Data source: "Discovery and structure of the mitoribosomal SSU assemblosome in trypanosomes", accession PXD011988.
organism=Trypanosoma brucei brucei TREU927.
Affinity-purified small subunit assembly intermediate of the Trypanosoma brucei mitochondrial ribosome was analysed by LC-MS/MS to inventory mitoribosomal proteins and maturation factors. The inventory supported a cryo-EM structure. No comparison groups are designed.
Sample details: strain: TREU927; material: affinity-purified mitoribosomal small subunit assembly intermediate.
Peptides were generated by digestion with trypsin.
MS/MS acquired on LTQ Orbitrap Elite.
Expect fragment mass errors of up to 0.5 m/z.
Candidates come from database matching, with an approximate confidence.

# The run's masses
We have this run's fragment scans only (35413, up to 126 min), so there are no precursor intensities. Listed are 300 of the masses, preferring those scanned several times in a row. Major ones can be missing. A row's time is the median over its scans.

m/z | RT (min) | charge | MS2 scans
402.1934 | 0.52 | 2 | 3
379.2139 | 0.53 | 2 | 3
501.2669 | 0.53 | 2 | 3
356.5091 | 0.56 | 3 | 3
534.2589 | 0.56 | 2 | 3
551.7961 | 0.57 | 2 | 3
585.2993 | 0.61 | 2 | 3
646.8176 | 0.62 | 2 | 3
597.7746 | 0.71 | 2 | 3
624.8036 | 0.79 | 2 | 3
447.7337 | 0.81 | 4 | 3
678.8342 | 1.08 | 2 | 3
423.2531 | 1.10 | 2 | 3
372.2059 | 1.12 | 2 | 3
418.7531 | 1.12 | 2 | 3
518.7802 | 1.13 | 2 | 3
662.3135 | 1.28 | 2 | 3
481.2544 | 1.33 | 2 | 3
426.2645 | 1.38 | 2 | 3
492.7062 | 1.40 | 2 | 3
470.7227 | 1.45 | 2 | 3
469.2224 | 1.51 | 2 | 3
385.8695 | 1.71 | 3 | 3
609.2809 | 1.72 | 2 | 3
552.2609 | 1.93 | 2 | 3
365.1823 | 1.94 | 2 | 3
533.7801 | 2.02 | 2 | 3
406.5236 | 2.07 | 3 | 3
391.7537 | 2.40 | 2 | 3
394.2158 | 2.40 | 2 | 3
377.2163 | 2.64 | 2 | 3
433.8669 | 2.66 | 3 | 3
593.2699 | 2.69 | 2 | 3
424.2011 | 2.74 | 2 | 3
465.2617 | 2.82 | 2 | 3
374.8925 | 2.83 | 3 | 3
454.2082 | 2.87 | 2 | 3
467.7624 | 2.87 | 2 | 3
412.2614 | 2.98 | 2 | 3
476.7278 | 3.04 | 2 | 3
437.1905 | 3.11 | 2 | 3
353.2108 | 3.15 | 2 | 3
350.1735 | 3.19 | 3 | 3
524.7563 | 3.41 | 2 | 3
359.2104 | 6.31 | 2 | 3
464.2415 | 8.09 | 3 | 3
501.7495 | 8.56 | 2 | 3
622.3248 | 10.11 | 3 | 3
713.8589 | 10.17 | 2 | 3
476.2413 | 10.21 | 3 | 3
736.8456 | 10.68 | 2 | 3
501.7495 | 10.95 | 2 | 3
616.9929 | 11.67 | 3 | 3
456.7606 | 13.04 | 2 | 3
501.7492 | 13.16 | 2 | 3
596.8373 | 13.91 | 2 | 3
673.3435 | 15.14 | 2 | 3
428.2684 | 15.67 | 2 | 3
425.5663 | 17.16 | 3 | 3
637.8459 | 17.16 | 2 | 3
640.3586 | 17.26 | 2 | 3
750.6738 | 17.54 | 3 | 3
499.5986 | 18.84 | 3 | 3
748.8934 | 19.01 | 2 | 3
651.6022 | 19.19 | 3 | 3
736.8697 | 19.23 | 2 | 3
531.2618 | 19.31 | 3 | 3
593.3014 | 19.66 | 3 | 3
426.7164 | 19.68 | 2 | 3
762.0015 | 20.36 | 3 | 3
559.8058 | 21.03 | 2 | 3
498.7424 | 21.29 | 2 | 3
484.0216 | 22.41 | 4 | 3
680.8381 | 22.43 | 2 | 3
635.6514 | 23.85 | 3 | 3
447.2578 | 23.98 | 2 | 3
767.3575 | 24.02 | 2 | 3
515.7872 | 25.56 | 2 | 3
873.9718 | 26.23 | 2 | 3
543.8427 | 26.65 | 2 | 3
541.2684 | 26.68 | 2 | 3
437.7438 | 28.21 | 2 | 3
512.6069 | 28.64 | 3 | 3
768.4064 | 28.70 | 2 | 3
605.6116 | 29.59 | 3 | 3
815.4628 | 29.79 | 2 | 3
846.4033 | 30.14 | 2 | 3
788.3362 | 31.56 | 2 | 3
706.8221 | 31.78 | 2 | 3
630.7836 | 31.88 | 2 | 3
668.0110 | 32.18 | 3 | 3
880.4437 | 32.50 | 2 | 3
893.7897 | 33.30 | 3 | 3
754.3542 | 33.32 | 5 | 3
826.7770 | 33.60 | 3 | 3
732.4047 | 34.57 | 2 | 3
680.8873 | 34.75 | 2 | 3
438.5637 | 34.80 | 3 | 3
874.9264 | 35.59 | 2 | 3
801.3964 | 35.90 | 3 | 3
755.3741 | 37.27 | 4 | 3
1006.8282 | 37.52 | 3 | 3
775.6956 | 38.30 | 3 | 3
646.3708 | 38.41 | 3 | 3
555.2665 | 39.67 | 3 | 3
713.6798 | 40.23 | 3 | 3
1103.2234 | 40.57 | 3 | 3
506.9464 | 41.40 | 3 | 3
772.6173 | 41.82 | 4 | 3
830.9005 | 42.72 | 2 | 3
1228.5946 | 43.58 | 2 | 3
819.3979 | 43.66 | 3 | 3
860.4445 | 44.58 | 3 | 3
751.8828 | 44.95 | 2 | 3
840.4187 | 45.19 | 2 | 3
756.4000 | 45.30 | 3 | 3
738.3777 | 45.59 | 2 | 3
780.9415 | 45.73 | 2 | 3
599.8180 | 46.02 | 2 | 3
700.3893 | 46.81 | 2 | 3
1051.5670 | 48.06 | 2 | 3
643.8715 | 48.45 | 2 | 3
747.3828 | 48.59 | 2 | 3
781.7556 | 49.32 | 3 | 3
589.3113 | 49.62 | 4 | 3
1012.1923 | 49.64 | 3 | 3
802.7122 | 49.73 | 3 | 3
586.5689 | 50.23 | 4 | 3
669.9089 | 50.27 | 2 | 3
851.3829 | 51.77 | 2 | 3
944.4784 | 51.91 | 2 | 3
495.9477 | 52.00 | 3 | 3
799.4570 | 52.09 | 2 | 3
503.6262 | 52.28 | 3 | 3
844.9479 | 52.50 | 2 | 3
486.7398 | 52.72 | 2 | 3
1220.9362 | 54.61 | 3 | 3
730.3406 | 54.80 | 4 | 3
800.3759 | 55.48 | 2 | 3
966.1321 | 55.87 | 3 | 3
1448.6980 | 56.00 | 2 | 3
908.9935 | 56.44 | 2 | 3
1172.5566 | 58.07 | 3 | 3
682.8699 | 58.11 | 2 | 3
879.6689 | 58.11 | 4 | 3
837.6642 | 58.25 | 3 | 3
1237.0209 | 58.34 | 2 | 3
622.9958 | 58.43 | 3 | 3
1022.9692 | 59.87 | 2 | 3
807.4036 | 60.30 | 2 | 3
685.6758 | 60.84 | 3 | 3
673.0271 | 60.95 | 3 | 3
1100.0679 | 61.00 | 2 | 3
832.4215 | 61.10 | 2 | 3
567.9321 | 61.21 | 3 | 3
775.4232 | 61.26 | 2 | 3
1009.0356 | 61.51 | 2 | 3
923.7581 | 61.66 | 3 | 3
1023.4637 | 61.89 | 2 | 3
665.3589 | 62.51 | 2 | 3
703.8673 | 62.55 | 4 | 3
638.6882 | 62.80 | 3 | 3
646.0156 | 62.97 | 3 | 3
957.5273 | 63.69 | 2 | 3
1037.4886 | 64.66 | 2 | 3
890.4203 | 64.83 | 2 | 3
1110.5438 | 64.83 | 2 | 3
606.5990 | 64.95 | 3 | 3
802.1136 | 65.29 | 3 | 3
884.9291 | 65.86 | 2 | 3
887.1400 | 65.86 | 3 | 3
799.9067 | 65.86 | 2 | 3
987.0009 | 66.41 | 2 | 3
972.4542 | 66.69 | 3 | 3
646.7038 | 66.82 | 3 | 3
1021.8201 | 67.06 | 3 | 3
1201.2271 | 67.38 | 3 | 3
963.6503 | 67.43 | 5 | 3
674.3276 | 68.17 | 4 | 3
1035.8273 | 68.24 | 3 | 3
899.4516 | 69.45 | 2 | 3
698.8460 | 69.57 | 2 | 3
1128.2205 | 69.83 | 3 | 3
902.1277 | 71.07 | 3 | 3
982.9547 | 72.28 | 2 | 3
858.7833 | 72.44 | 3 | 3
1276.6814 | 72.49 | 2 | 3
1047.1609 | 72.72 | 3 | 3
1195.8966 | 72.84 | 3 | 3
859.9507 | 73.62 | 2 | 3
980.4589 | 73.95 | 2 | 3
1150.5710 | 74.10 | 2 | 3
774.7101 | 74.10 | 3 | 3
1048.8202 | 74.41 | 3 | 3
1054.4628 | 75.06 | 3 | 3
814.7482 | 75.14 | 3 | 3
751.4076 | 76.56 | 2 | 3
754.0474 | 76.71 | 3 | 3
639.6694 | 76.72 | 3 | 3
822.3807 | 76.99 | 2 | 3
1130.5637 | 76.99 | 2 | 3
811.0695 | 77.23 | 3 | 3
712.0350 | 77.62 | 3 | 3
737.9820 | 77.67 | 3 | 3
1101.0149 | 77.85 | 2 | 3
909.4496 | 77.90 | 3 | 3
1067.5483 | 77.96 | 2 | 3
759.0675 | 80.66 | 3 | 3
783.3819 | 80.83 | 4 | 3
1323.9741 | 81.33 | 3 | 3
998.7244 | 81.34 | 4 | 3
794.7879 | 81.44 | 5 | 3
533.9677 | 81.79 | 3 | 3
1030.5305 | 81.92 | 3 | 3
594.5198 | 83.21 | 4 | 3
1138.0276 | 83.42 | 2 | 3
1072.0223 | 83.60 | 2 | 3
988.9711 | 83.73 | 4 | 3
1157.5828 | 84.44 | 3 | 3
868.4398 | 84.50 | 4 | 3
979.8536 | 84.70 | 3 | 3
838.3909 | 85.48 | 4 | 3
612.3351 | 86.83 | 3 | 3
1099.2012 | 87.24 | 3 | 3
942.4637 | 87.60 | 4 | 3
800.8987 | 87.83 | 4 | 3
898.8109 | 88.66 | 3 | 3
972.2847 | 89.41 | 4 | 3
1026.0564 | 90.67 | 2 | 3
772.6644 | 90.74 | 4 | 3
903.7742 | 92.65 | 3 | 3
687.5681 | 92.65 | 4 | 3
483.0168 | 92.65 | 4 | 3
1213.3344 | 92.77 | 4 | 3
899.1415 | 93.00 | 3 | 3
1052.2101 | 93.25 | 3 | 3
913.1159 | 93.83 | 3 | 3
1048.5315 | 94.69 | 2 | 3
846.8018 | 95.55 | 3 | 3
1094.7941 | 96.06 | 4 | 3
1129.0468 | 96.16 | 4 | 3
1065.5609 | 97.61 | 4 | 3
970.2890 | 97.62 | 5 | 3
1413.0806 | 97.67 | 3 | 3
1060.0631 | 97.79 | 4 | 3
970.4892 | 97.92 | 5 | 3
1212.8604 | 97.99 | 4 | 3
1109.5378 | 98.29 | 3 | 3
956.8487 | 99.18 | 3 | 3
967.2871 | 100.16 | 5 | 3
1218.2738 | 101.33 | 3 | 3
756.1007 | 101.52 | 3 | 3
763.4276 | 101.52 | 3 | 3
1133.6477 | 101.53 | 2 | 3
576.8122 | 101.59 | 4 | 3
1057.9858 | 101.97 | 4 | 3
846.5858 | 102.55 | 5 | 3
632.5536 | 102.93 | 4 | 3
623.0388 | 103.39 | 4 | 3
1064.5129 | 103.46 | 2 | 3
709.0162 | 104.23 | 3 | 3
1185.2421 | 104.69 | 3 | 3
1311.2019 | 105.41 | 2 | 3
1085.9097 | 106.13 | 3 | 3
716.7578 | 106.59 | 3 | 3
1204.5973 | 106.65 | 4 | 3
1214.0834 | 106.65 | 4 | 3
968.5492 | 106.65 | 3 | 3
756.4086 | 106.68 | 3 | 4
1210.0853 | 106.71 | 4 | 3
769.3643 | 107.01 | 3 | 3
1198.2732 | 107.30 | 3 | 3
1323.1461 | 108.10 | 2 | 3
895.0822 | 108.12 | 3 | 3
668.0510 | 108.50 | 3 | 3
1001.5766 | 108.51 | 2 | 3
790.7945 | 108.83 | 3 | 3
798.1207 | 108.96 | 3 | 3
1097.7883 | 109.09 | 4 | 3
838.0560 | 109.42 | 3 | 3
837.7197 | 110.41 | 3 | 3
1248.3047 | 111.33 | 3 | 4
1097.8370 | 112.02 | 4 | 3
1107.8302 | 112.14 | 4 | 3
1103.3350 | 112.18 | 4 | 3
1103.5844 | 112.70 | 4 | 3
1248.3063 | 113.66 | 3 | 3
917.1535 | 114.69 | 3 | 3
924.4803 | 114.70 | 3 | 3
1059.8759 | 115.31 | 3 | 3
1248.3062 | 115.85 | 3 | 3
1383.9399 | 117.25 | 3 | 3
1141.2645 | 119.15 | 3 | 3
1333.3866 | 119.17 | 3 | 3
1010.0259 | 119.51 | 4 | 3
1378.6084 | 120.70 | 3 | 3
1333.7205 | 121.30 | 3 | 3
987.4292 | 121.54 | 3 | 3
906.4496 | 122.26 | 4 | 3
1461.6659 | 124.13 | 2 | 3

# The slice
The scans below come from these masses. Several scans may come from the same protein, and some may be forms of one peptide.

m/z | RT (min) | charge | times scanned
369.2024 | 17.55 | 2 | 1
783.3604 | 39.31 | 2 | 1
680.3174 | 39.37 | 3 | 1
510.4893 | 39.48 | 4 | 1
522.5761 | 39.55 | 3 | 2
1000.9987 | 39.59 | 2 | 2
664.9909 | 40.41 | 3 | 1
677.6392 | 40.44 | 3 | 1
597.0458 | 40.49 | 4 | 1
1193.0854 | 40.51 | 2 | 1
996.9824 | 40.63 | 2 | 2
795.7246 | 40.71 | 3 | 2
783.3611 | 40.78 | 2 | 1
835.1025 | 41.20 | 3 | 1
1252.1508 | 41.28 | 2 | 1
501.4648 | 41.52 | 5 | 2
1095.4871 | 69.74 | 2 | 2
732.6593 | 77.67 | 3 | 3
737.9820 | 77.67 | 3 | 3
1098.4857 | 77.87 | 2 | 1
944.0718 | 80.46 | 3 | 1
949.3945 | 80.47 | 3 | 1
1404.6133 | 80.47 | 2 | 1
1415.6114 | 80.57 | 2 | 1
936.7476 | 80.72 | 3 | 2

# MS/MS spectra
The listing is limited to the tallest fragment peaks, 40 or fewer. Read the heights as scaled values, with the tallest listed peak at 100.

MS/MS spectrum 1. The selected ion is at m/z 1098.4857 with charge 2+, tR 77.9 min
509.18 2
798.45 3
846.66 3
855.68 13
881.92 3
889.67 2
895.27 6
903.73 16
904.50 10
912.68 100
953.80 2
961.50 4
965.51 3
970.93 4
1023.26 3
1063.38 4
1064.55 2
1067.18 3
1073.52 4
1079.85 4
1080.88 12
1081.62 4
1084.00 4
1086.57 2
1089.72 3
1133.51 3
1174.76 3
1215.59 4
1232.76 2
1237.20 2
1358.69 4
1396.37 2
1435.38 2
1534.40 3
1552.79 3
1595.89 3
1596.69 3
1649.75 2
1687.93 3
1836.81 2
Fragment annotation:
- y8, 1063.38
- y14, 1687.93
- b4, 509.18
- b10, 1133.51
- parent-H2O 2+, 1089.72
- y8 M+1, 1064.55
Interpretation: AWDNPPPFGEFNMFYSVR + a sodium ion in place of a proton (+21.982 Da) (site open) [25%]; else something unlisted [75%]

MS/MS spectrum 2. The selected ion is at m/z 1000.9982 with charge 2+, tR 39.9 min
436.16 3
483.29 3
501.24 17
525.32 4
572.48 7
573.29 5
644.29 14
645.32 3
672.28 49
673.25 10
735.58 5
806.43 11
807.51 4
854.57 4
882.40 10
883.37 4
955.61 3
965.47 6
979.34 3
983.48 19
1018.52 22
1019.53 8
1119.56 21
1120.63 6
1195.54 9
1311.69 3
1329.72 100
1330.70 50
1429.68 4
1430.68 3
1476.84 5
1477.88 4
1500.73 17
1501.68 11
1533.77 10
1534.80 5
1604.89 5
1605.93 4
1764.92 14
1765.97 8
Fragment annotation:
- y5, 501.24
- y6, 572.48
- y7, 735.58
- y8, 806.43
- y10, 1018.52
- y11, 1119.56
- y13, 1329.72
- y14, 1476.84
- y15, 1533.77
- y16, 1604.89
- y17, 1764.92
- b5, 525.32
- b6, 672.28
- b8, 882.40
- b9, 983.48
- b11, 1195.54
- b13, 1429.68
- b14, 1500.73
- y5-H2O, 483.29
- y13-H2O, 1311.69
- b9-H2O, 965.47
- a6, 644.29
- a8, 854.57
- a9, 955.61
- b6 M+1, 673.25
- y8 M+1, 807.51
- b8 M+1, 883.37
- y10 M+1, 1019.53
- y11 M+1, 1120.63
- y13 M+1, 1330.70
- b13 M+1, 1430.68
- y14 M+1, 1477.88
- b14 M+1, 1501.68
- y15 M+1, 1534.80
- y16 M+1, 1605.93
- y17 M+1, 1765.97
Interpretation: HVC[Carbamidomethyl]AGFPITPDAYAPVGTK [99%]

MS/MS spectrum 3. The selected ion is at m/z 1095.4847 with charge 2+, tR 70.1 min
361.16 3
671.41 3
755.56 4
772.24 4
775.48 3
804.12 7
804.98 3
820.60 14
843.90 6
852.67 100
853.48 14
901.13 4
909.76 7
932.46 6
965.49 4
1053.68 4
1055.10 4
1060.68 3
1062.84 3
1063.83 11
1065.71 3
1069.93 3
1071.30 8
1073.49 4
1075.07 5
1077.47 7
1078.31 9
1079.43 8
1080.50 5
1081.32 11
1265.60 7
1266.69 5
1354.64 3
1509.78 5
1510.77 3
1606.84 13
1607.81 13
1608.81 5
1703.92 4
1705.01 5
Fragment annotation:
- y3, 361.16
- y5, 671.41
- y7, 932.46
- y10, 1265.60
- y12, 1509.78
- y12 2+, 755.56
- y13, 1606.84
- y13 2+, 804.12
- y14, 1703.92
- y14 2+, 852.67
- y15 2+, 909.76
- b9-NH3, 965.49
- b12-H2O, 1354.64
- y10 M+1, 1266.69
- y12 M+1, 1510.77
- y13 M+1, 1607.81
Interpretation: AWDNPPPFGEFNM[Oxidation]FYSVR [90%]

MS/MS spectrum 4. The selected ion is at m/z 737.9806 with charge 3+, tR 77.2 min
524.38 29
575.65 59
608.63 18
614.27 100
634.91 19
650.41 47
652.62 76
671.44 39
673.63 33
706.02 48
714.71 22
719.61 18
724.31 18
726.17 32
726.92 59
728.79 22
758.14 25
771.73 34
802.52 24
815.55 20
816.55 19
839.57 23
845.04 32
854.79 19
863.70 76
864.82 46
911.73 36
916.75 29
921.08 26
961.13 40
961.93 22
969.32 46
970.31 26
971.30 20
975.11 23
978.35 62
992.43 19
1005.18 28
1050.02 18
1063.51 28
Fragment annotation:
- y4, 524.38
- y5, 671.44
- y6, 802.52
- y8, 1063.51
- y16 2+, 978.35
- b10 2+, 575.65
- b12 2+, 706.02
- b13 2+, 771.73
- b16-H2O 2+, 961.13
Interpretation: AWDNPPPFGEFNMFYSVR with a calcium ion in place of two protons (+37.947 Da) (unlocalised) [40%]; else something unlisted [60%]

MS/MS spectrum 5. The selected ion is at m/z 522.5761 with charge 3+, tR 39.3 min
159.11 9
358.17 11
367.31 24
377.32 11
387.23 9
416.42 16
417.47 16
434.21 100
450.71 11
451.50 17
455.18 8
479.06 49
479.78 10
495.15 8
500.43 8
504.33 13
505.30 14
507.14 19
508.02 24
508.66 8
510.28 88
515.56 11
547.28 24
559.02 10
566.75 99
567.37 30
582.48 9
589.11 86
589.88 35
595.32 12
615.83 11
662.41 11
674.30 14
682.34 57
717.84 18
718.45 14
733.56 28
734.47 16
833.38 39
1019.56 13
Fragment annotation:
- y3, 377.32
- y4, 434.21
- y5, 547.28
- y6, 733.56
- y6 2+, 367.31
- b8, 833.38
- b9, 1019.56
- b9 2+, 510.28
- b10 2+, 566.75
- b11 2+, 595.32
- imm. W, 159.11
Interpretation: HGFDGGYVWLGDSR [90%]

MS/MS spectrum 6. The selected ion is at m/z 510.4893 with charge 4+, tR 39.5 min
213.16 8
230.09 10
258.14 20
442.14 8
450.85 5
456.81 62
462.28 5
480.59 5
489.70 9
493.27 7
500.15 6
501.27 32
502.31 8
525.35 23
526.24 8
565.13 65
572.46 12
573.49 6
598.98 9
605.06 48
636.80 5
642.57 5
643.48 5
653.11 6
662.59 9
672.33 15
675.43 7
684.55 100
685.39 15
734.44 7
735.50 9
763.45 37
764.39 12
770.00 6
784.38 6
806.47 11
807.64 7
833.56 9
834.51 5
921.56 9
Fragment annotation:
- y5, 501.27
- y6, 572.46
- y7, 735.50
- y8, 806.47
- y9 2+, 480.59
- y13 2+, 684.55
- b5, 525.35
- b6, 672.33
- b8 2+, 442.14
- b12 2+, 653.11
- b13 2+, 734.44
- b14 2+, 770.00
- y2-H2O, 230.09
- y13-H2O 2+, 675.43
- y5 M+1, 502.31
- b5 M+1, 526.24
- y6 M+1, 573.49
- y8 M+1, 807.64
Interpretation: HVC[Carbamidomethyl]AGFPITPDAYAPVGTK with a calcium ion in place of two protons (+37.947 Da) (unlocalised) [40%]; else something unlisted [60%]

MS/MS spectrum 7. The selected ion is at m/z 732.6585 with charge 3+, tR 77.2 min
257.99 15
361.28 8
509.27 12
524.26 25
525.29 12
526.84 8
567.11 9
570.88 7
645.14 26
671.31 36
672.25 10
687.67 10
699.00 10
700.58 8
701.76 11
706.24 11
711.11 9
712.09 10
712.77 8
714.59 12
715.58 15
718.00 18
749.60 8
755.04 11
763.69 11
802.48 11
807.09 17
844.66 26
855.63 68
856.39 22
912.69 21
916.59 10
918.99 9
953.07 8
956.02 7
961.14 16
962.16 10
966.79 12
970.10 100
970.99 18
Fragment annotation:
- y3, 361.28
- y4, 524.26
- y5, 671.31
- y6, 802.48
- y7, 916.59
- y11 2+, 699.00
- y14 2+, 844.66
- y16 2+, 970.10
- b2, 257.99
- b4, 509.27
- b10 2+, 567.11
- b13 2+, 763.69
- b16-H2O 2+, 953.07
- y4 M+1, 525.29
- y5 M+1, 672.25
Interpretation: AWDNPPPFGEFNMFYSVR, carrying a sodium ion in place of a proton (+21.982 Da) at an undetermined site [40%]; else something unlisted [60%]

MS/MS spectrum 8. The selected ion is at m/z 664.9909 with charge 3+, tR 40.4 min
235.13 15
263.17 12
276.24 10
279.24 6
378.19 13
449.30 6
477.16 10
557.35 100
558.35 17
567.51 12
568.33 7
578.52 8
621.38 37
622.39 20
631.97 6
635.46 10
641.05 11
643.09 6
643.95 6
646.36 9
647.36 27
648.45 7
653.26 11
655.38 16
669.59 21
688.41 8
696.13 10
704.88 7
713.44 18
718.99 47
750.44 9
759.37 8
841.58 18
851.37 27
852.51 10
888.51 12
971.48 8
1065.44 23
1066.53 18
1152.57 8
Fragment annotation:
- y4, 557.35
- y4 2+, 279.24
- y6, 713.44
- y7, 841.58
- y11 2+, 653.26
- b8, 688.41
- b9, 759.37
- b10, 888.51
- b12, 1152.57
- b13 2+, 641.05
- b14 2+, 669.59
- b15 2+, 718.99
- b11-H2O, 971.48
- b13-H2O 2+, 631.97
- y4 M+1, 558.35
Interpretation: MAGQTGAAAETYQGVPVWR [90%]

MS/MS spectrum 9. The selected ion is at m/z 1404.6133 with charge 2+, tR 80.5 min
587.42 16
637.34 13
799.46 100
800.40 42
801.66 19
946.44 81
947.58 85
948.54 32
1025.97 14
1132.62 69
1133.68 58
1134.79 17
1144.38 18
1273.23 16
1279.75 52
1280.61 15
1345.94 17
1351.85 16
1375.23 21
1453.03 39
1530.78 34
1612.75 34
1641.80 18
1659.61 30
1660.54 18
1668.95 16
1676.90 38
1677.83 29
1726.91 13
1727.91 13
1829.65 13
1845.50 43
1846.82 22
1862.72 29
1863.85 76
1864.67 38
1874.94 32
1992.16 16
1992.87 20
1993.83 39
Fragment annotation:
- y5, 587.42
- y7, 799.46
- y8, 946.44
- y9, 1132.62
- y10, 1279.75
- y14, 1726.91
- b14, 1676.90
- b15, 1862.72
- b14-NH3, 1659.61
- b16-NH3, 1992.87
- y7 M+1, 800.40
- y9 M+1, 1133.68
- y10 M+1, 1280.61
- b14-NH3 M+1, 1660.54
- b14 M+1, 1677.83
- y14 M+1, 1727.91
Interpretation: DYDELGNQFDC[Carbamidomethyl]TAFWFPDNQVVK [90%]

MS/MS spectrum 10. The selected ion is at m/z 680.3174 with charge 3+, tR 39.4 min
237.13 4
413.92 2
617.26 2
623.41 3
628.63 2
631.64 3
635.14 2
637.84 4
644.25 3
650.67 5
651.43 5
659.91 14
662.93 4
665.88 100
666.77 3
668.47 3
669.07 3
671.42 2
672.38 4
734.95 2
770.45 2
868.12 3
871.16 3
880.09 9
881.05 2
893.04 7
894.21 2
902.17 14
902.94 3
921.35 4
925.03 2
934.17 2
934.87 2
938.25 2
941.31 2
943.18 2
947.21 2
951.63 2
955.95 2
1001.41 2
Fragment annotation:
- y17 2+, 902.17
- y18 2+, 951.63
- b2, 237.13
- b6, 672.38
- b11 2+, 617.26
- b16 2+, 868.12
- y17-H2O 2+, 893.04
Interpretation: HVC[Carbamidomethyl]AGFPITPDAYAPVGTK, carrying a calcium ion in place of two protons (+37.947 Da) at an undetermined site [35%]; else something unlisted [65%]

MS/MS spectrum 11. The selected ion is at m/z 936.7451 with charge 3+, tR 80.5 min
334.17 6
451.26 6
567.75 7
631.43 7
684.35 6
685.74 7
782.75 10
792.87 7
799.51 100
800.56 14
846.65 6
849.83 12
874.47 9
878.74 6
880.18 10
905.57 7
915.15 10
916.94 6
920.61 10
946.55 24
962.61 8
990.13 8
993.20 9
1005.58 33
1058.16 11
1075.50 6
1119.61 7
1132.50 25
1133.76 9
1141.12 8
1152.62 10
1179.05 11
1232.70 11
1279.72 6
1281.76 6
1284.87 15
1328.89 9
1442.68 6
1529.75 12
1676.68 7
Same neutral mass as scan 9, in a different charge state and at about the same time. Shared peaks include that scan's b14, y7, y8, y9 and y10.
Fragment annotation:
- y7, 799.51
- y8, 946.55
- y9, 1132.50
- y10, 1279.72
- b13, 1529.75
- b14, 1676.68
- b16 2+, 1005.58
- b20 2+, 1232.70
- y6-H2O, 684.35
- y7 M+1, 800.56
Interpretation: DYDELGNQFDC[Carbamidomethyl]TAFWFPDNQVVK [60%]; else something unlisted [40%]

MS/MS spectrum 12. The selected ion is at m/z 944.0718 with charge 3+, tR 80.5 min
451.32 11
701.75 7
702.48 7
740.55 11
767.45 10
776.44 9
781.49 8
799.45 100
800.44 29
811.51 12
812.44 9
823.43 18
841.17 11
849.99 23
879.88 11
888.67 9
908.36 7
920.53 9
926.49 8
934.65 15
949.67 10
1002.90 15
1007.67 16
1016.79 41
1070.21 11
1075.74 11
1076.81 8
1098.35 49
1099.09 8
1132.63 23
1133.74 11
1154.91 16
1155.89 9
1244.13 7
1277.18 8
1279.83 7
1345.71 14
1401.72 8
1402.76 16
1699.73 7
Fragment annotation:
- y6, 702.48
- y7, 799.45
- y9, 1132.63
- y10, 1279.83
- y18 2+, 1098.35
- y19 2+, 1154.91
- b12 2+, 740.55
- b13 2+, 776.44
- b14 2+, 849.99
- b16 2+, 1016.79
- y7-H2O, 781.49
- b13-H2O 2+, 767.45
- b16-H2O 2+, 1007.67
- y7 M+1, 800.44
- y9 M+1, 1133.74
Interpretation: DYDELGNQFDC[Carbamidomethyl]TAFWFPDNQVVK plus a sodium ion in place of a proton (+21.982 Da), site not determined [40%]; else something unlisted [60%]

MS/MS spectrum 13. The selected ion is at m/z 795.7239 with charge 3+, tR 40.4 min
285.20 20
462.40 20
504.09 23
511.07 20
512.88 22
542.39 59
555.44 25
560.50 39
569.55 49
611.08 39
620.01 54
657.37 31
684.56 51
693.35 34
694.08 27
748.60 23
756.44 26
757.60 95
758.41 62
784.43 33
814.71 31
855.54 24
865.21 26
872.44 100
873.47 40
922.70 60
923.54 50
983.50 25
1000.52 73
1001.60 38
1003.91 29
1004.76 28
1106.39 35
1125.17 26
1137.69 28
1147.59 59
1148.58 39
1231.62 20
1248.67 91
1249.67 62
Fragment annotation:
- y4, 542.39
- y5, 657.37
- y6, 758.41
- y7, 872.44
- y8, 1000.52
- y9, 1147.59
- y10, 1248.67
- b2, 285.20
- b8 2+, 462.40
- b9 2+, 512.88
- b10, 1137.69
- b10 2+, 569.55
- b11 2+, 620.01
- b12 2+, 693.35
- b13 2+, 757.60
- b14 2+, 814.71
- b15 2+, 865.21
- b16 2+, 922.70
- b17 2+, 1003.91
- b19 2+, 1106.39
- y8-NH3, 983.50
- y10-NH3, 1231.62
- b10-H2O 2+, 560.50
- b11-H2O 2+, 611.08
- b12-H2O 2+, 684.56
- b13-H2O 2+, 748.60
- y7 M+1, 873.47
- y8 M+1, 1001.60
- y9 M+1, 1148.58
- y10 M+1, 1249.67
Interpretation: HFKPGQEVTITFQNTDYGFR [99%]

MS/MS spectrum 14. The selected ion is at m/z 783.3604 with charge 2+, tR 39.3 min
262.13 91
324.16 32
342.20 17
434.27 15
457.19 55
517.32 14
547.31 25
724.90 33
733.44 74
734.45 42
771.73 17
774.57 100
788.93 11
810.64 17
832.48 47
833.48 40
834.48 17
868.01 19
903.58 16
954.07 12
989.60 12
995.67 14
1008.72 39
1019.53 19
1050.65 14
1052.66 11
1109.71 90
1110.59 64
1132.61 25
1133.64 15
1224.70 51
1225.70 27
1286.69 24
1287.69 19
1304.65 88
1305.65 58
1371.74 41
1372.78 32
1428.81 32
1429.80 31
The same neutral mass as scan 5, at another charge and at about the same time. Shared peaks include scan 5's b9, y4, y5 and y6.
Fragment annotation:
- y2, 262.13
- y4, 434.27
- y5, 547.31
- y6, 733.44
- y7, 832.48
- y8, 995.67
- y9, 1052.66
- y10, 1109.71
- y11, 1224.70
- y12, 1371.74
- y13, 1428.81
- b3, 342.20
- b4, 457.19
- b9, 1019.53
- b10, 1132.61
- b12, 1304.65
- b3-H2O, 324.16
- b12-H2O, 1286.69
- parent-H2O 2+, 774.57
- y10 M+1, 1110.59
- b10 M+1, 1133.64
- y11 M+1, 1225.70
- b12-H2O M+1, 1287.69
- b12 M+1, 1305.65
- y12 M+1, 1372.78
- y13 M+1, 1429.80
Interpretation: HGFDGGYVWLGDSR [99%]

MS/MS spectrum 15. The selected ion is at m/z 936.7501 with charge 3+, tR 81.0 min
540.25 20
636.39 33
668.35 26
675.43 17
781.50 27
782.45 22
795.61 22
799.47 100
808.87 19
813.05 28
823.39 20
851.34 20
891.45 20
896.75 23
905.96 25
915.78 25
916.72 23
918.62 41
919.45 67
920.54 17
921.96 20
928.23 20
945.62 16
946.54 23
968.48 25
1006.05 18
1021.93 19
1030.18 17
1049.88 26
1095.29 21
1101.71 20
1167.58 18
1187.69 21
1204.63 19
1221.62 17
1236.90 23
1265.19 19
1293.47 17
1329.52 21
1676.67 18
Same neutral mass as scan 9, at another charge. The peaks in common include that scan's b14, y7 and y8.
Fragment annotation:
- y7, 799.47
- y8, 946.54
- b5, 636.39
- b14, 1676.67
- y7-H2O, 781.50
Interpretation: DYDELGNQFDC[Carbamidomethyl]TAFWFPDNQVVK [90%]

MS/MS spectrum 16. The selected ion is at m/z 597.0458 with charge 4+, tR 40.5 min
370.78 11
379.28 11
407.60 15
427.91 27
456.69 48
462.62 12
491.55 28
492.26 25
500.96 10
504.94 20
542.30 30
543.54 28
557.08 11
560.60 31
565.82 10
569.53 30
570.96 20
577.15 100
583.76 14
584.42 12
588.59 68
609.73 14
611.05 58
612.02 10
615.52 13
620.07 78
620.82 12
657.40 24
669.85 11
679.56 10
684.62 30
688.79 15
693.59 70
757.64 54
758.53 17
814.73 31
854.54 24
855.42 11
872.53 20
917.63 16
Same neutral mass as scan 13, in a different charge state and at about the same time. Shared peaks include that scan's b10 2+, b11 2+, b12 2+, b13 2+, b14 2+, y4, y5 and y7.
Fragment annotation:
- y3, 379.28
- y4, 542.30
- y5, 657.40
- y7, 872.53
- y8 2+, 500.96
- b10 2+, 569.53
- b11 2+, 620.07
- b12 2+, 693.59
- b13 2+, 757.64
- b14 2+, 814.73
- b15 3+, 577.15
- y7-H2O, 854.54
- b10-H2O 2+, 560.60
- b11-H2O 2+, 611.05
- b12-H2O 2+, 684.62
- y7-H2O M+1, 855.42
Interpretation: HFKPGQEVTITFQNTDYGFR [99%]

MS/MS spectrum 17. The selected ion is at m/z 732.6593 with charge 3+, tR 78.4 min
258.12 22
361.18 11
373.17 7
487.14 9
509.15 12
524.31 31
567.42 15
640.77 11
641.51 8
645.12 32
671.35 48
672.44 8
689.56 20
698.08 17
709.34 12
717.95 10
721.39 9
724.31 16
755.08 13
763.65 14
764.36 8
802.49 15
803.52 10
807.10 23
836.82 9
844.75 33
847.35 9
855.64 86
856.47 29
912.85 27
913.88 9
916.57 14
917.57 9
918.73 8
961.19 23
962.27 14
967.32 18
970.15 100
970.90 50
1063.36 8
Relative to scan 3, the neutral mass is about 6.00 Da heavier. Recurring here: scan 3's y3 and y5. Moved by the same mass, divided by the ion's charge: scan 3's y13 2+ to 807.10, y14 2+ to 855.64, y15 2+ to 912.85.
Fragment annotation:
- y3, 361.18
- y4, 524.31
- y5, 671.35
- y6, 802.49
- y7, 916.57
- y13 2+, 807.10
- y14 2+, 855.64
- y15 2+, 912.85
- y16 2+, 970.15
- b2, 258.12
- b3, 373.17
- b4, 487.14
- b10 2+, 567.42
- b11 2+, 640.77
- b12 2+, 698.08
- b13 2+, 763.65
- b14 2+, 836.82
- y17 2+ or y8, 1063.36
- y5 M+1, 672.44
- y6 M+1, 803.52
- y7 M+1, 917.57
Interpretation: AWDNPPPFGEFNMFYSVR and a sodium ion in place of a proton (+21.982 Da), position not fixed by the fragments [90%]

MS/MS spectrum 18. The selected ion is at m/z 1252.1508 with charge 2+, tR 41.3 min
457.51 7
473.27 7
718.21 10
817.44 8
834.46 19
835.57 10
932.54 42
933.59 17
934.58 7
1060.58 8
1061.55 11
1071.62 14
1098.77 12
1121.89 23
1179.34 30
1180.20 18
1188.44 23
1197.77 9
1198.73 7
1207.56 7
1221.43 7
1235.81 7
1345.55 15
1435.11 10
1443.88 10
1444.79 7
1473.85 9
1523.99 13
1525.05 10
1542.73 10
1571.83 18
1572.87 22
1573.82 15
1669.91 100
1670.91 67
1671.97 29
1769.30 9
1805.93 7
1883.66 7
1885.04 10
Fragment annotation:
- y8, 932.54
- y9, 1060.58
- y10, 1197.77
- y12, 1473.85
- y13, 1572.87
- y14, 1669.91
- y19 2+, 1071.62
- b8, 834.46
- b13, 1443.88
- b14, 1571.83
- b16, 1805.93
- b21 2+, 1179.34
- b5-NH3, 473.27
- y8 M+1, 933.59
- y10 M+1, 1198.73
- b13 M+1, 1444.79
- y13 M+1, 1573.82
- y14 M+1, 1670.91
Interpretation: VYVGAMNVPVEFHKPHVAAFYK [99%]

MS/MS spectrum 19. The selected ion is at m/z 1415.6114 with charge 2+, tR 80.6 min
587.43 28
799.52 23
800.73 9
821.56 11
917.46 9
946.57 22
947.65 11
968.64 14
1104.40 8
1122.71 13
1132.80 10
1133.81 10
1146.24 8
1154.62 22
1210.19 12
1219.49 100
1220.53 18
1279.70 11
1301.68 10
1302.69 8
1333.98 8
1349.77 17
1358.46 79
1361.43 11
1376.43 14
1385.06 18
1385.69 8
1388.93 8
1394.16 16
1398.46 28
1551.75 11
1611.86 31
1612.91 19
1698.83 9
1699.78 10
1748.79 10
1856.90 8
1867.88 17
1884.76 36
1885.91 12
Fragment annotation:
- y5, 587.43
- y7, 799.52
- y8, 946.57
- y9, 1132.80
- y10, 1279.70
- y13, 1611.86
- y14, 1748.79
- y19 2+, 1154.62
- y22 2+, 1358.46
- b10, 1219.49
- b13, 1551.75
- b14, 1698.83
- b15, 1884.76
- y20-H2O 2+, 1210.19
- b8-H2O, 917.46
- y8 M+1, 947.65
- b10 M+1, 1220.53
- y13 M+1, 1612.91
- b14 M+1, 1699.78
- b15 M+1, 1885.91
Interpretation: DYDELGNQFDC[Carbamidomethyl]TAFWFPDNQVVK with a sodium ion in place of a proton (+21.982 Da); the site is not settled [40%]; else something unlisted [60%]

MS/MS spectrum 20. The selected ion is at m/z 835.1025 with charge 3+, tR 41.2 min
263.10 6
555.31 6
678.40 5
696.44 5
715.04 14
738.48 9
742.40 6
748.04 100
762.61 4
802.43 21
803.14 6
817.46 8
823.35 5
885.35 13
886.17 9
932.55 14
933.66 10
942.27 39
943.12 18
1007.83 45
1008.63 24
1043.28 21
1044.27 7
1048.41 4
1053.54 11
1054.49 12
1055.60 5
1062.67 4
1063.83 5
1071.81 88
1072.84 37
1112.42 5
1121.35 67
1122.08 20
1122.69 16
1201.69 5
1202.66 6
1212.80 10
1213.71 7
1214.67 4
Fragment annotation:
- y8, 932.55
- y15 2+, 885.35
- y16 2+, 942.27
- y17 2+, 1007.83
- y18 2+, 1043.28
- y19 2+, 1071.81
- y19 3+, 715.04
- y20 2+, 1121.35
- y20 3+, 748.04
- y21 2+, 1202.66
- y21 3+, 802.43
- b2, 263.10
- y19-H2O 2+, 1062.67
- y7-H2O or b8-NH3, 817.46
- y8 M+1, 933.66
Interpretation: VYVGAMNVPVEFHKPHVAAFYK [90%]

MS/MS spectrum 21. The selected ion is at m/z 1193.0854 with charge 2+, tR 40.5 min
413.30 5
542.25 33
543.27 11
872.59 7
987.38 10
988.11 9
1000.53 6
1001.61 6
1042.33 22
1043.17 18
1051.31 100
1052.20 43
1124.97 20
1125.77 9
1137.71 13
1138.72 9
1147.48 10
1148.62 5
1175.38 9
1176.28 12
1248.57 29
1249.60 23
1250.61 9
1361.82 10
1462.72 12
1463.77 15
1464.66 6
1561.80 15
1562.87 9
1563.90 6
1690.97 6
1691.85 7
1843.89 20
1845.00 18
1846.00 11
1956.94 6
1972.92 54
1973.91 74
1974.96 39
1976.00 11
Same neutral mass as scan 13, at another charge and at about the same time. Recurring here: scan 13's b10, y4, y7, y8, y9 and y10.
Fragment annotation:
- y4, 542.25
- y7, 872.59
- y8, 1000.53
- y9, 1147.48
- y10, 1248.57
- y11, 1361.82
- y12, 1462.72
- y13, 1561.80
- y14, 1690.97
- y17, 1972.92
- y17 2+, 987.38
- y18 2+, 1051.31
- y19 2+, 1124.97
- b3, 413.30
- b10, 1137.71
- b16, 1843.89
- y4 M+1, 543.27
- b10 M+1, 1138.72
- y9 M+1, 1148.62
- y10 M+1, 1249.60
- y13 M+1, 1562.87
- y14 M+1, 1691.85
- b16 M+1, 1845.00
- y17 M+1, 1973.91
Interpretation: HFKPGQEVTITFQNTDYGFR [99%]

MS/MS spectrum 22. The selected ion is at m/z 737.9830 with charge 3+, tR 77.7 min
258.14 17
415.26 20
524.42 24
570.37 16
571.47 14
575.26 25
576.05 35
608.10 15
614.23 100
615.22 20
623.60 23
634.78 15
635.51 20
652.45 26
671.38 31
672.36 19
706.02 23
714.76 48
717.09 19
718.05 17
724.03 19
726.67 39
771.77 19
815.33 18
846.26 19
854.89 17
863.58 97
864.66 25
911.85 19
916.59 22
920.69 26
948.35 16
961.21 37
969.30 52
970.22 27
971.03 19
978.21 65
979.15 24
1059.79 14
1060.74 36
Fragment annotation:
- y4, 524.42
- y5, 671.38
- y7, 916.59
- y13 2+, 815.33
- y14 2+, 863.58
- y15 2+, 920.69
- y16 2+, 978.21
- b2, 258.14
- b10 2+, 575.26
- b12 2+, 706.02
- b13 2+, 771.77
- y10-H2O 2+, 635.51
- b16-H2O 2+, 961.21
Interpretation: AWDNPPPFGEFNMFYSVR + a potassium ion in place of a proton (+37.956 Da) (site open) [40%]; else something unlisted [60%]

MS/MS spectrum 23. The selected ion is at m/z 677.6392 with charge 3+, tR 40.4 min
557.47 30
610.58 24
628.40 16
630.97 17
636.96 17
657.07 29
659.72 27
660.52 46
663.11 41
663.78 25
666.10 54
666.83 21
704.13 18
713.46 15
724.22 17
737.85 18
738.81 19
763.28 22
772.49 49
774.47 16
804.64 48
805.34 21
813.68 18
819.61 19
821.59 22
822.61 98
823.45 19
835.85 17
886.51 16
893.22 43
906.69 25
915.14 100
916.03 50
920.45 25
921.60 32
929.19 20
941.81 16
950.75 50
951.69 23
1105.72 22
Fragment annotation:
- y4, 557.47
- y6, 713.46
- y9, 1105.72
- y10 2+, 636.96
- y15 2+, 822.61
- y16 2+, 886.51
- y17 2+, 915.14
- y18 2+, 950.75
- b13 2+, 659.72
- b15 2+, 737.85
- b17 2+, 835.85
- b18 2+, 929.19
Interpretation: MAGQTGAAAETYQGVPVWR and a calcium ion in place of two protons (+37.947 Da), position not fixed by the fragments [40%]; else something unlisted [60%]

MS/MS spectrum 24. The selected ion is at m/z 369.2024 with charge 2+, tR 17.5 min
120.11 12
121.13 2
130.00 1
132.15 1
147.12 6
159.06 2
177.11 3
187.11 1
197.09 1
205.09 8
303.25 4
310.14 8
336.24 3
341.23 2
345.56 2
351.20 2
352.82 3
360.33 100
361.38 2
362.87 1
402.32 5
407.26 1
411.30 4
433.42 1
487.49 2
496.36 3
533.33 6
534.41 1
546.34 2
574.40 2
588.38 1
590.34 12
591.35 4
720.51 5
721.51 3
Fragment annotation:
- y1, 147.12
- y3, 303.25
- y4, 402.32
- y5, 533.33
- y6, 590.34
- b2, 205.09
- b3, 336.24
- b6, 591.35
- a2, 177.11
- parent-H2O 2+, 360.33
- y5 M+1, 534.41
Interpretation: FGMVGVK [98%]

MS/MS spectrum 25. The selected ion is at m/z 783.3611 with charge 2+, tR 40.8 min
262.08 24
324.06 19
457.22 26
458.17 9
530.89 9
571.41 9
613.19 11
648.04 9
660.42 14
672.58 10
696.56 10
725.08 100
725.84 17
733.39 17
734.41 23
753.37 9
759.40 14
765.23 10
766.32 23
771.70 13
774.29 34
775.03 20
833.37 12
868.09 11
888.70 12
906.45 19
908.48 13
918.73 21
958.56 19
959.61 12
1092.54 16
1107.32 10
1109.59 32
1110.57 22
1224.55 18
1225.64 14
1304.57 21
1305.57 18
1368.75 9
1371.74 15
The same precursor as scan 14. Shared peaks include scan 14's b4, b12, y2, y6, y10, y11 and y12.
Fragment annotation:
- y2, 262.08
- y6, 733.39
- y10, 1109.59
- y11, 1224.55
- y12, 1371.74
- b4, 457.22
- b7, 734.41
- b8, 833.37
- b12, 1304.57
- b13 2+, 696.56
- y10-NH3, 1092.54
- parent-H2O 2+, 774.29
- b4 M+1, 458.17
- y10 M+1, 1110.57
- y11 M+1, 1225.64
- b12 M+1, 1305.57
Interpretation: HGFDGGYVWLGDSR [99%]

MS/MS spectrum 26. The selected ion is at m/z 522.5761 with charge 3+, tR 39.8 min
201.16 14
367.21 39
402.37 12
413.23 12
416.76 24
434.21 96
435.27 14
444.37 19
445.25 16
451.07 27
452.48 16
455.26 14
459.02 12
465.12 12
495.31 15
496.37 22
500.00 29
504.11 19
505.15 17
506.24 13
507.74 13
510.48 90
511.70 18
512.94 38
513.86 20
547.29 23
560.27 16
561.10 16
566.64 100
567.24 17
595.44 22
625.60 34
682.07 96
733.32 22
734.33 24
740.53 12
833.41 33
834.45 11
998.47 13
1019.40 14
Same precursor as scan 5. Recurring here: scan 5's b9, b9 2+, b10 2+, b11 2+, y4, y5, y6 and y6 2+.
Fragment annotation:
- y4, 434.21
- y5, 547.29
- y6, 733.32
- y6 2+, 367.21
- y7 2+, 416.76
- b7, 734.33
- b8, 833.41
- b9, 1019.40
- b9 2+, 510.48
- b10 2+, 566.64
- b11 2+, 595.44
- y4 M+1, 435.27
- b8 M+1, 834.45
Interpretation: HGFDGGYVWLGDSR [90%]

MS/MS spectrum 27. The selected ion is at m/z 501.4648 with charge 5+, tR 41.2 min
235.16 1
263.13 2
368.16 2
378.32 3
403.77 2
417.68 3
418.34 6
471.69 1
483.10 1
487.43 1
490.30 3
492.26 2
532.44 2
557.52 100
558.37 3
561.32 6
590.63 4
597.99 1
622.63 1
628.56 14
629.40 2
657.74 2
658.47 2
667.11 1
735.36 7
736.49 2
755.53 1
Fragment annotation:
- y7 2+, 418.34
- y12 3+, 492.26
- y14 3+, 557.52
- y16 3+, 628.56
- b2, 263.13
- b5, 490.30
- b7, 735.36
- b7 M+1, 736.49
Interpretation: VYVGAMNVPVEFHKPHVAAFYK [90%]

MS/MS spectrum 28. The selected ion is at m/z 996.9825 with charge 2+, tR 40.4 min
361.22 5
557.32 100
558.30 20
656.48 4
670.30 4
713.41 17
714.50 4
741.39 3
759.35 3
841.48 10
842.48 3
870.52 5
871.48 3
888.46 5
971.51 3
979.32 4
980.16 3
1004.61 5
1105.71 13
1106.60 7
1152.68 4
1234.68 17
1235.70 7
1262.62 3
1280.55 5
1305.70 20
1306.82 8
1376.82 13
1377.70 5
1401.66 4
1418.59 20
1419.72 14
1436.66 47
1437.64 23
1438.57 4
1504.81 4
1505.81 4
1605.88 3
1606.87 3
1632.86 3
The same neutral mass as scan 8, at another charge and at about the same time. Shared peaks include that scan's b9, b10, b12, y4, y6 and y7.
Fragment annotation:
- y2, 361.22
- y4, 557.32
- y5, 656.48
- y6, 713.41
- y7, 841.48
- y8, 1004.61
- y9, 1105.71
- y10, 1234.68
- y11, 1305.70
- y12, 1376.82
- y14, 1504.81
- y15, 1605.88
- b9, 759.35
- b10, 888.46
- b12, 1152.68
- b13, 1280.55
- b15, 1436.66
- b17, 1632.86
- b8-H2O, 670.30
- b9-H2O, 741.39
- b10-H2O, 870.52
- b11-H2O, 971.51
- b13-H2O, 1262.62
- b15-H2O, 1418.59
- a16, 1505.81
- y4 M+1, 558.30
- y6 M+1, 714.50
- y7 M+1, 842.48
- y9 M+1, 1106.60
- y10 M+1, 1235.70
- y11 M+1, 1306.82
- y12 M+1, 1377.70
- b15-H2O M+1, 1419.72
- b15 M+1, 1437.64
- y15 M+1, 1606.87
Interpretation: MAGQTGAAAETYQGVPVWR [99%]

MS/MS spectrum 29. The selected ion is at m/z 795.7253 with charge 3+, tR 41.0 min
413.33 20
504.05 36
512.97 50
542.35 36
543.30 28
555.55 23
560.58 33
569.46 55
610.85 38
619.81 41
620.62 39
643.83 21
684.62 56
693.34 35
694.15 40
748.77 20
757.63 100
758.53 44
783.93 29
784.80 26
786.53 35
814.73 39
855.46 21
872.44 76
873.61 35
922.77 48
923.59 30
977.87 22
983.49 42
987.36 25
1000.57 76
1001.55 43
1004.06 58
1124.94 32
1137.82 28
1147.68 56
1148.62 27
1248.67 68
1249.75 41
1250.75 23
Same neutral mass as scan 16, at another charge and at about the same time. Shared peaks include that scan's b10 2+, b11 2+, b12 2+, b13 2+, b14 2+, y4 and y7.
Fragment annotation:
- y4, 542.35
- y7, 872.44
- y8, 1000.57
- y9, 1147.68
- y10, 1248.67
- y17 2+, 987.36
- y19 2+, 1124.94
- b3, 413.33
- b9 2+, 512.97
- b10, 1137.82
- b10 2+, 569.46
- b11 2+, 619.81
- b12 2+, 693.34
- b13 2+, 757.63
- b14 2+, 814.73
- b16 2+, 922.77
- b17 2+, 1004.06
- y7-NH3, 855.46
- b13-H2O 2+, 748.77
- y7 M+1, 873.61
- y8 M+1, 1001.55
- y9 M+1, 1148.62
- y10 M+1, 1249.75
Interpretation: HFKPGQEVTITFQNTDYGFR [99%]

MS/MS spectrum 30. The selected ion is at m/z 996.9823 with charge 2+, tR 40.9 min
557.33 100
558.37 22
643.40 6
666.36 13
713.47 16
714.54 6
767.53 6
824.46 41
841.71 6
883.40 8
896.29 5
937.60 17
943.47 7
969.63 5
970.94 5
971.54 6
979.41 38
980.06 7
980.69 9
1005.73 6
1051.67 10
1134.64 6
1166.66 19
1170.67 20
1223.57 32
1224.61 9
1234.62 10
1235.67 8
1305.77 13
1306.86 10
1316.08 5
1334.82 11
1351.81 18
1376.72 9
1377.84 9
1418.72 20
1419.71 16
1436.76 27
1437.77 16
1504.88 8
Same precursor as scan 28. Recurring here: scan 28's b15, y4, y6, y10, y11, y12 and y14.
Fragment annotation:
- y4, 557.33
- y6, 713.47
- y10, 1234.62
- y11, 1305.77
- y12, 1376.72
- y14, 1504.88
- b15, 1436.76
- y7-NH3, 824.46
- b11-H2O, 971.54
- b12-H2O, 1134.64
- b15-H2O, 1418.72
- y4 M+1, 558.37
- y6 M+1, 714.54
- y10 M+1, 1235.67
- y11 M+1, 1306.86
- y12 M+1, 1377.84
- b15-H2O M+1, 1419.71
- b15 M+1, 1437.77
Interpretation: MAGQTGAAAETYQGVPVWR [90%]

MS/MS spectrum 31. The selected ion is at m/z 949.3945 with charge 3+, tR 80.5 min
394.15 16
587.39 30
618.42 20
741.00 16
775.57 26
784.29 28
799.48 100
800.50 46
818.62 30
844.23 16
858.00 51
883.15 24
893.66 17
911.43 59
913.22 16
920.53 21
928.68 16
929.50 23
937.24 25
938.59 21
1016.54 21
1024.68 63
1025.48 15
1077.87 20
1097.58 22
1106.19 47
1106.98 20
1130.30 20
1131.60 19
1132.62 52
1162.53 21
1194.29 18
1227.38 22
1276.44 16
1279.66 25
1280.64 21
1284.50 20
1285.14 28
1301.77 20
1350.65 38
Against scan 9, the neutral mass is about 37.95 Da heavier. Recurring here: scan 9's y5, y7, y9 and y10.
Fragment annotation:
- y5, 587.39
- y7, 799.48
- y9, 1132.62
- y10, 1279.66
- y14 2+, 883.15
- y17 2+, 1077.87
- y18 2+, 1106.19
- y19 2+, 1162.53
- y20 2+, 1227.38
- y21 2+, 1284.50
- b3, 394.15
- b13 2+, 784.29
- b14 2+, 858.00
- b16 2+, 1024.68
- y8-NH3, 929.50
- b10 2+ or b5-H2O, 618.42
- y11 or b22 2+, 1350.65
- y7 M+1, 800.50
- y10 M+1, 1280.64
Interpretation: DYDELGNQFDC[Carbamidomethyl]TAFWFPDNQVVK with a calcium ion in place of two protons (+37.947 Da); the site is not settled [90%]

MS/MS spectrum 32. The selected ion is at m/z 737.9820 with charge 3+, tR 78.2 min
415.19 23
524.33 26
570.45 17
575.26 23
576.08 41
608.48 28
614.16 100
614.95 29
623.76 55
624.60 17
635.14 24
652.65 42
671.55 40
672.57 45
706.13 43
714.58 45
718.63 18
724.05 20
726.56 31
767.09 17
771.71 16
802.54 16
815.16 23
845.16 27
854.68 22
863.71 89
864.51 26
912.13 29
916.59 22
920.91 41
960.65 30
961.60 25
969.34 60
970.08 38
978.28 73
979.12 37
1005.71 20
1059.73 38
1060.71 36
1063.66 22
Fragment annotation:
- y4, 524.33
- y5, 671.55
- y6, 802.54
- y7, 916.59
- y8, 1063.66
- y13 2+, 815.16
- y14 2+, 863.71
- y16 2+, 978.28
- b10 2+, 575.26
- b12 2+, 706.13
- b13 2+, 771.71
- b14 2+, 845.16
- b16 2+, 970.08
Interpretation: AWDNPPPFGEFNMFYSVR plus a potassium ion in place of a proton (+37.956 Da), site not determined [40%]; else something unlisted [60%]

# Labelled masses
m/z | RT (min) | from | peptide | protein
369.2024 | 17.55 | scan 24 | FGMVGVK | Tb03.5L5.850
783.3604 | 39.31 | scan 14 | HGFDGGYVWLGDSR | Tb03.5L5.850
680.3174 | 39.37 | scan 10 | HVC[Carbamidomethyl]AGFPITPDAYAPVGTK + a calcium ion in place of two protons (+37.947 Da) (site open) (only a guess) | Tb03.5L5.850, if the peptide is right
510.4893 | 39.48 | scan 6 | HVC[Carbamidomethyl]AGFPITPDAYAPVGTK plus a calcium ion in place of two protons (+37.947 Da), site not determined (only a guess) | Tb03.5L5.850, if the peptide is right
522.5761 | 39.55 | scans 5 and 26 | HGFDGGYVWLGDSR | Tb03.5L5.850
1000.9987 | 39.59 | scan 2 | HVC[Carbamidomethyl]AGFPITPDAYAPVGTK | Tb03.5L5.850
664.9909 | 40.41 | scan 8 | MAGQTGAAAETYQGVPVWR | Tb03.5L5.850
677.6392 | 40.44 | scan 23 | MAGQTGAAAETYQGVPVWR plus a calcium ion in place of two protons (+37.947 Da), site not determined (only a guess) | Tb03.5L5.850, if the peptide is right
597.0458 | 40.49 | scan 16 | HFKPGQEVTITFQNTDYGFR | Tb03.5L5.850
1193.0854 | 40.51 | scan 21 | HFKPGQEVTITFQNTDYGFR | Tb03.5L5.850
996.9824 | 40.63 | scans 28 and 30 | MAGQTGAAAETYQGVPVWR | Tb03.5L5.850
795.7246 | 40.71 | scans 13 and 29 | HFKPGQEVTITFQNTDYGFR | Tb03.5L5.850
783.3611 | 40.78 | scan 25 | HGFDGGYVWLGDSR | Tb03.5L5.850
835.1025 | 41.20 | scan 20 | VYVGAMNVPVEFHKPHVAAFYK | Tb03.5L5.850
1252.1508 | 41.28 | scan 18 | VYVGAMNVPVEFHKPHVAAFYK | Tb03.5L5.850
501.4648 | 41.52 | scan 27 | VYVGAMNVPVEFHKPHVAAFYK | Tb03.5L5.850
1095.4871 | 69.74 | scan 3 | AWDNPPPFGEFNM[Oxidation]FYSVR | Tb03.5L5.850
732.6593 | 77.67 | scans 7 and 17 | AWDNPPPFGEFNMFYSVR, carrying a sodium ion in place of a proton (+21.982 Da) at an undetermined site | Tb03.5L5.850
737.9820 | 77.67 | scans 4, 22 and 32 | AWDNPPPFGEFNMFYSVR + a potassium ion in place of a proton (+37.956 Da) (site open) (only a guess) | Tb03.5L5.850, if the peptide is right
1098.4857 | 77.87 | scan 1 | AWDNPPPFGEFNMFYSVR with a sodium ion in place of a proton (+21.982 Da); the site is not settled (only a guess) | Tb03.5L5.850, if the peptide is right
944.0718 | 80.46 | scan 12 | DYDELGNQFDC[Carbamidomethyl]TAFWFPDNQVVK + a sodium ion in place of a proton (+21.982 Da) (site open) (only a guess) | Tb03.5L5.850, if the peptide is right
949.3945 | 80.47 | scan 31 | DYDELGNQFDC[Carbamidomethyl]TAFWFPDNQVVK with a calcium ion in place of two protons (+37.947 Da); the site is not settled | Tb03.5L5.850
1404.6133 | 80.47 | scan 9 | DYDELGNQFDC[Carbamidomethyl]TAFWFPDNQVVK | Tb03.5L5.850
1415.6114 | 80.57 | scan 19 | DYDELGNQFDC[Carbamidomethyl]TAFWFPDNQVVK plus a sodium ion in place of a proton (+21.982 Da), site not determined (only a guess) | Tb03.5L5.850, if the peptide is right
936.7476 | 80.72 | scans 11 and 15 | DYDELGNQFDC[Carbamidomethyl]TAFWFPDNQVVK | Tb03.5L5.850

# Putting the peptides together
- Scans 2, 3, 5, 8, 9, 13, 14, 15, 16, 17, 18, 20, 21, 24, 25, 26, 27, 28, 29, 30 and 31: 8 peptides of Large ribosomal subunit protein uL3m (Tb03.5L5.850, Q580R4). These scans cover residues 120-144, 150-172, 185-206, 214-232, 237-256, 262-275 and 297-315 of its 473 residues. Scans 1, 4, 6, 7, 10, 11, 12, 19, 22, 23 and 32 may belong here too.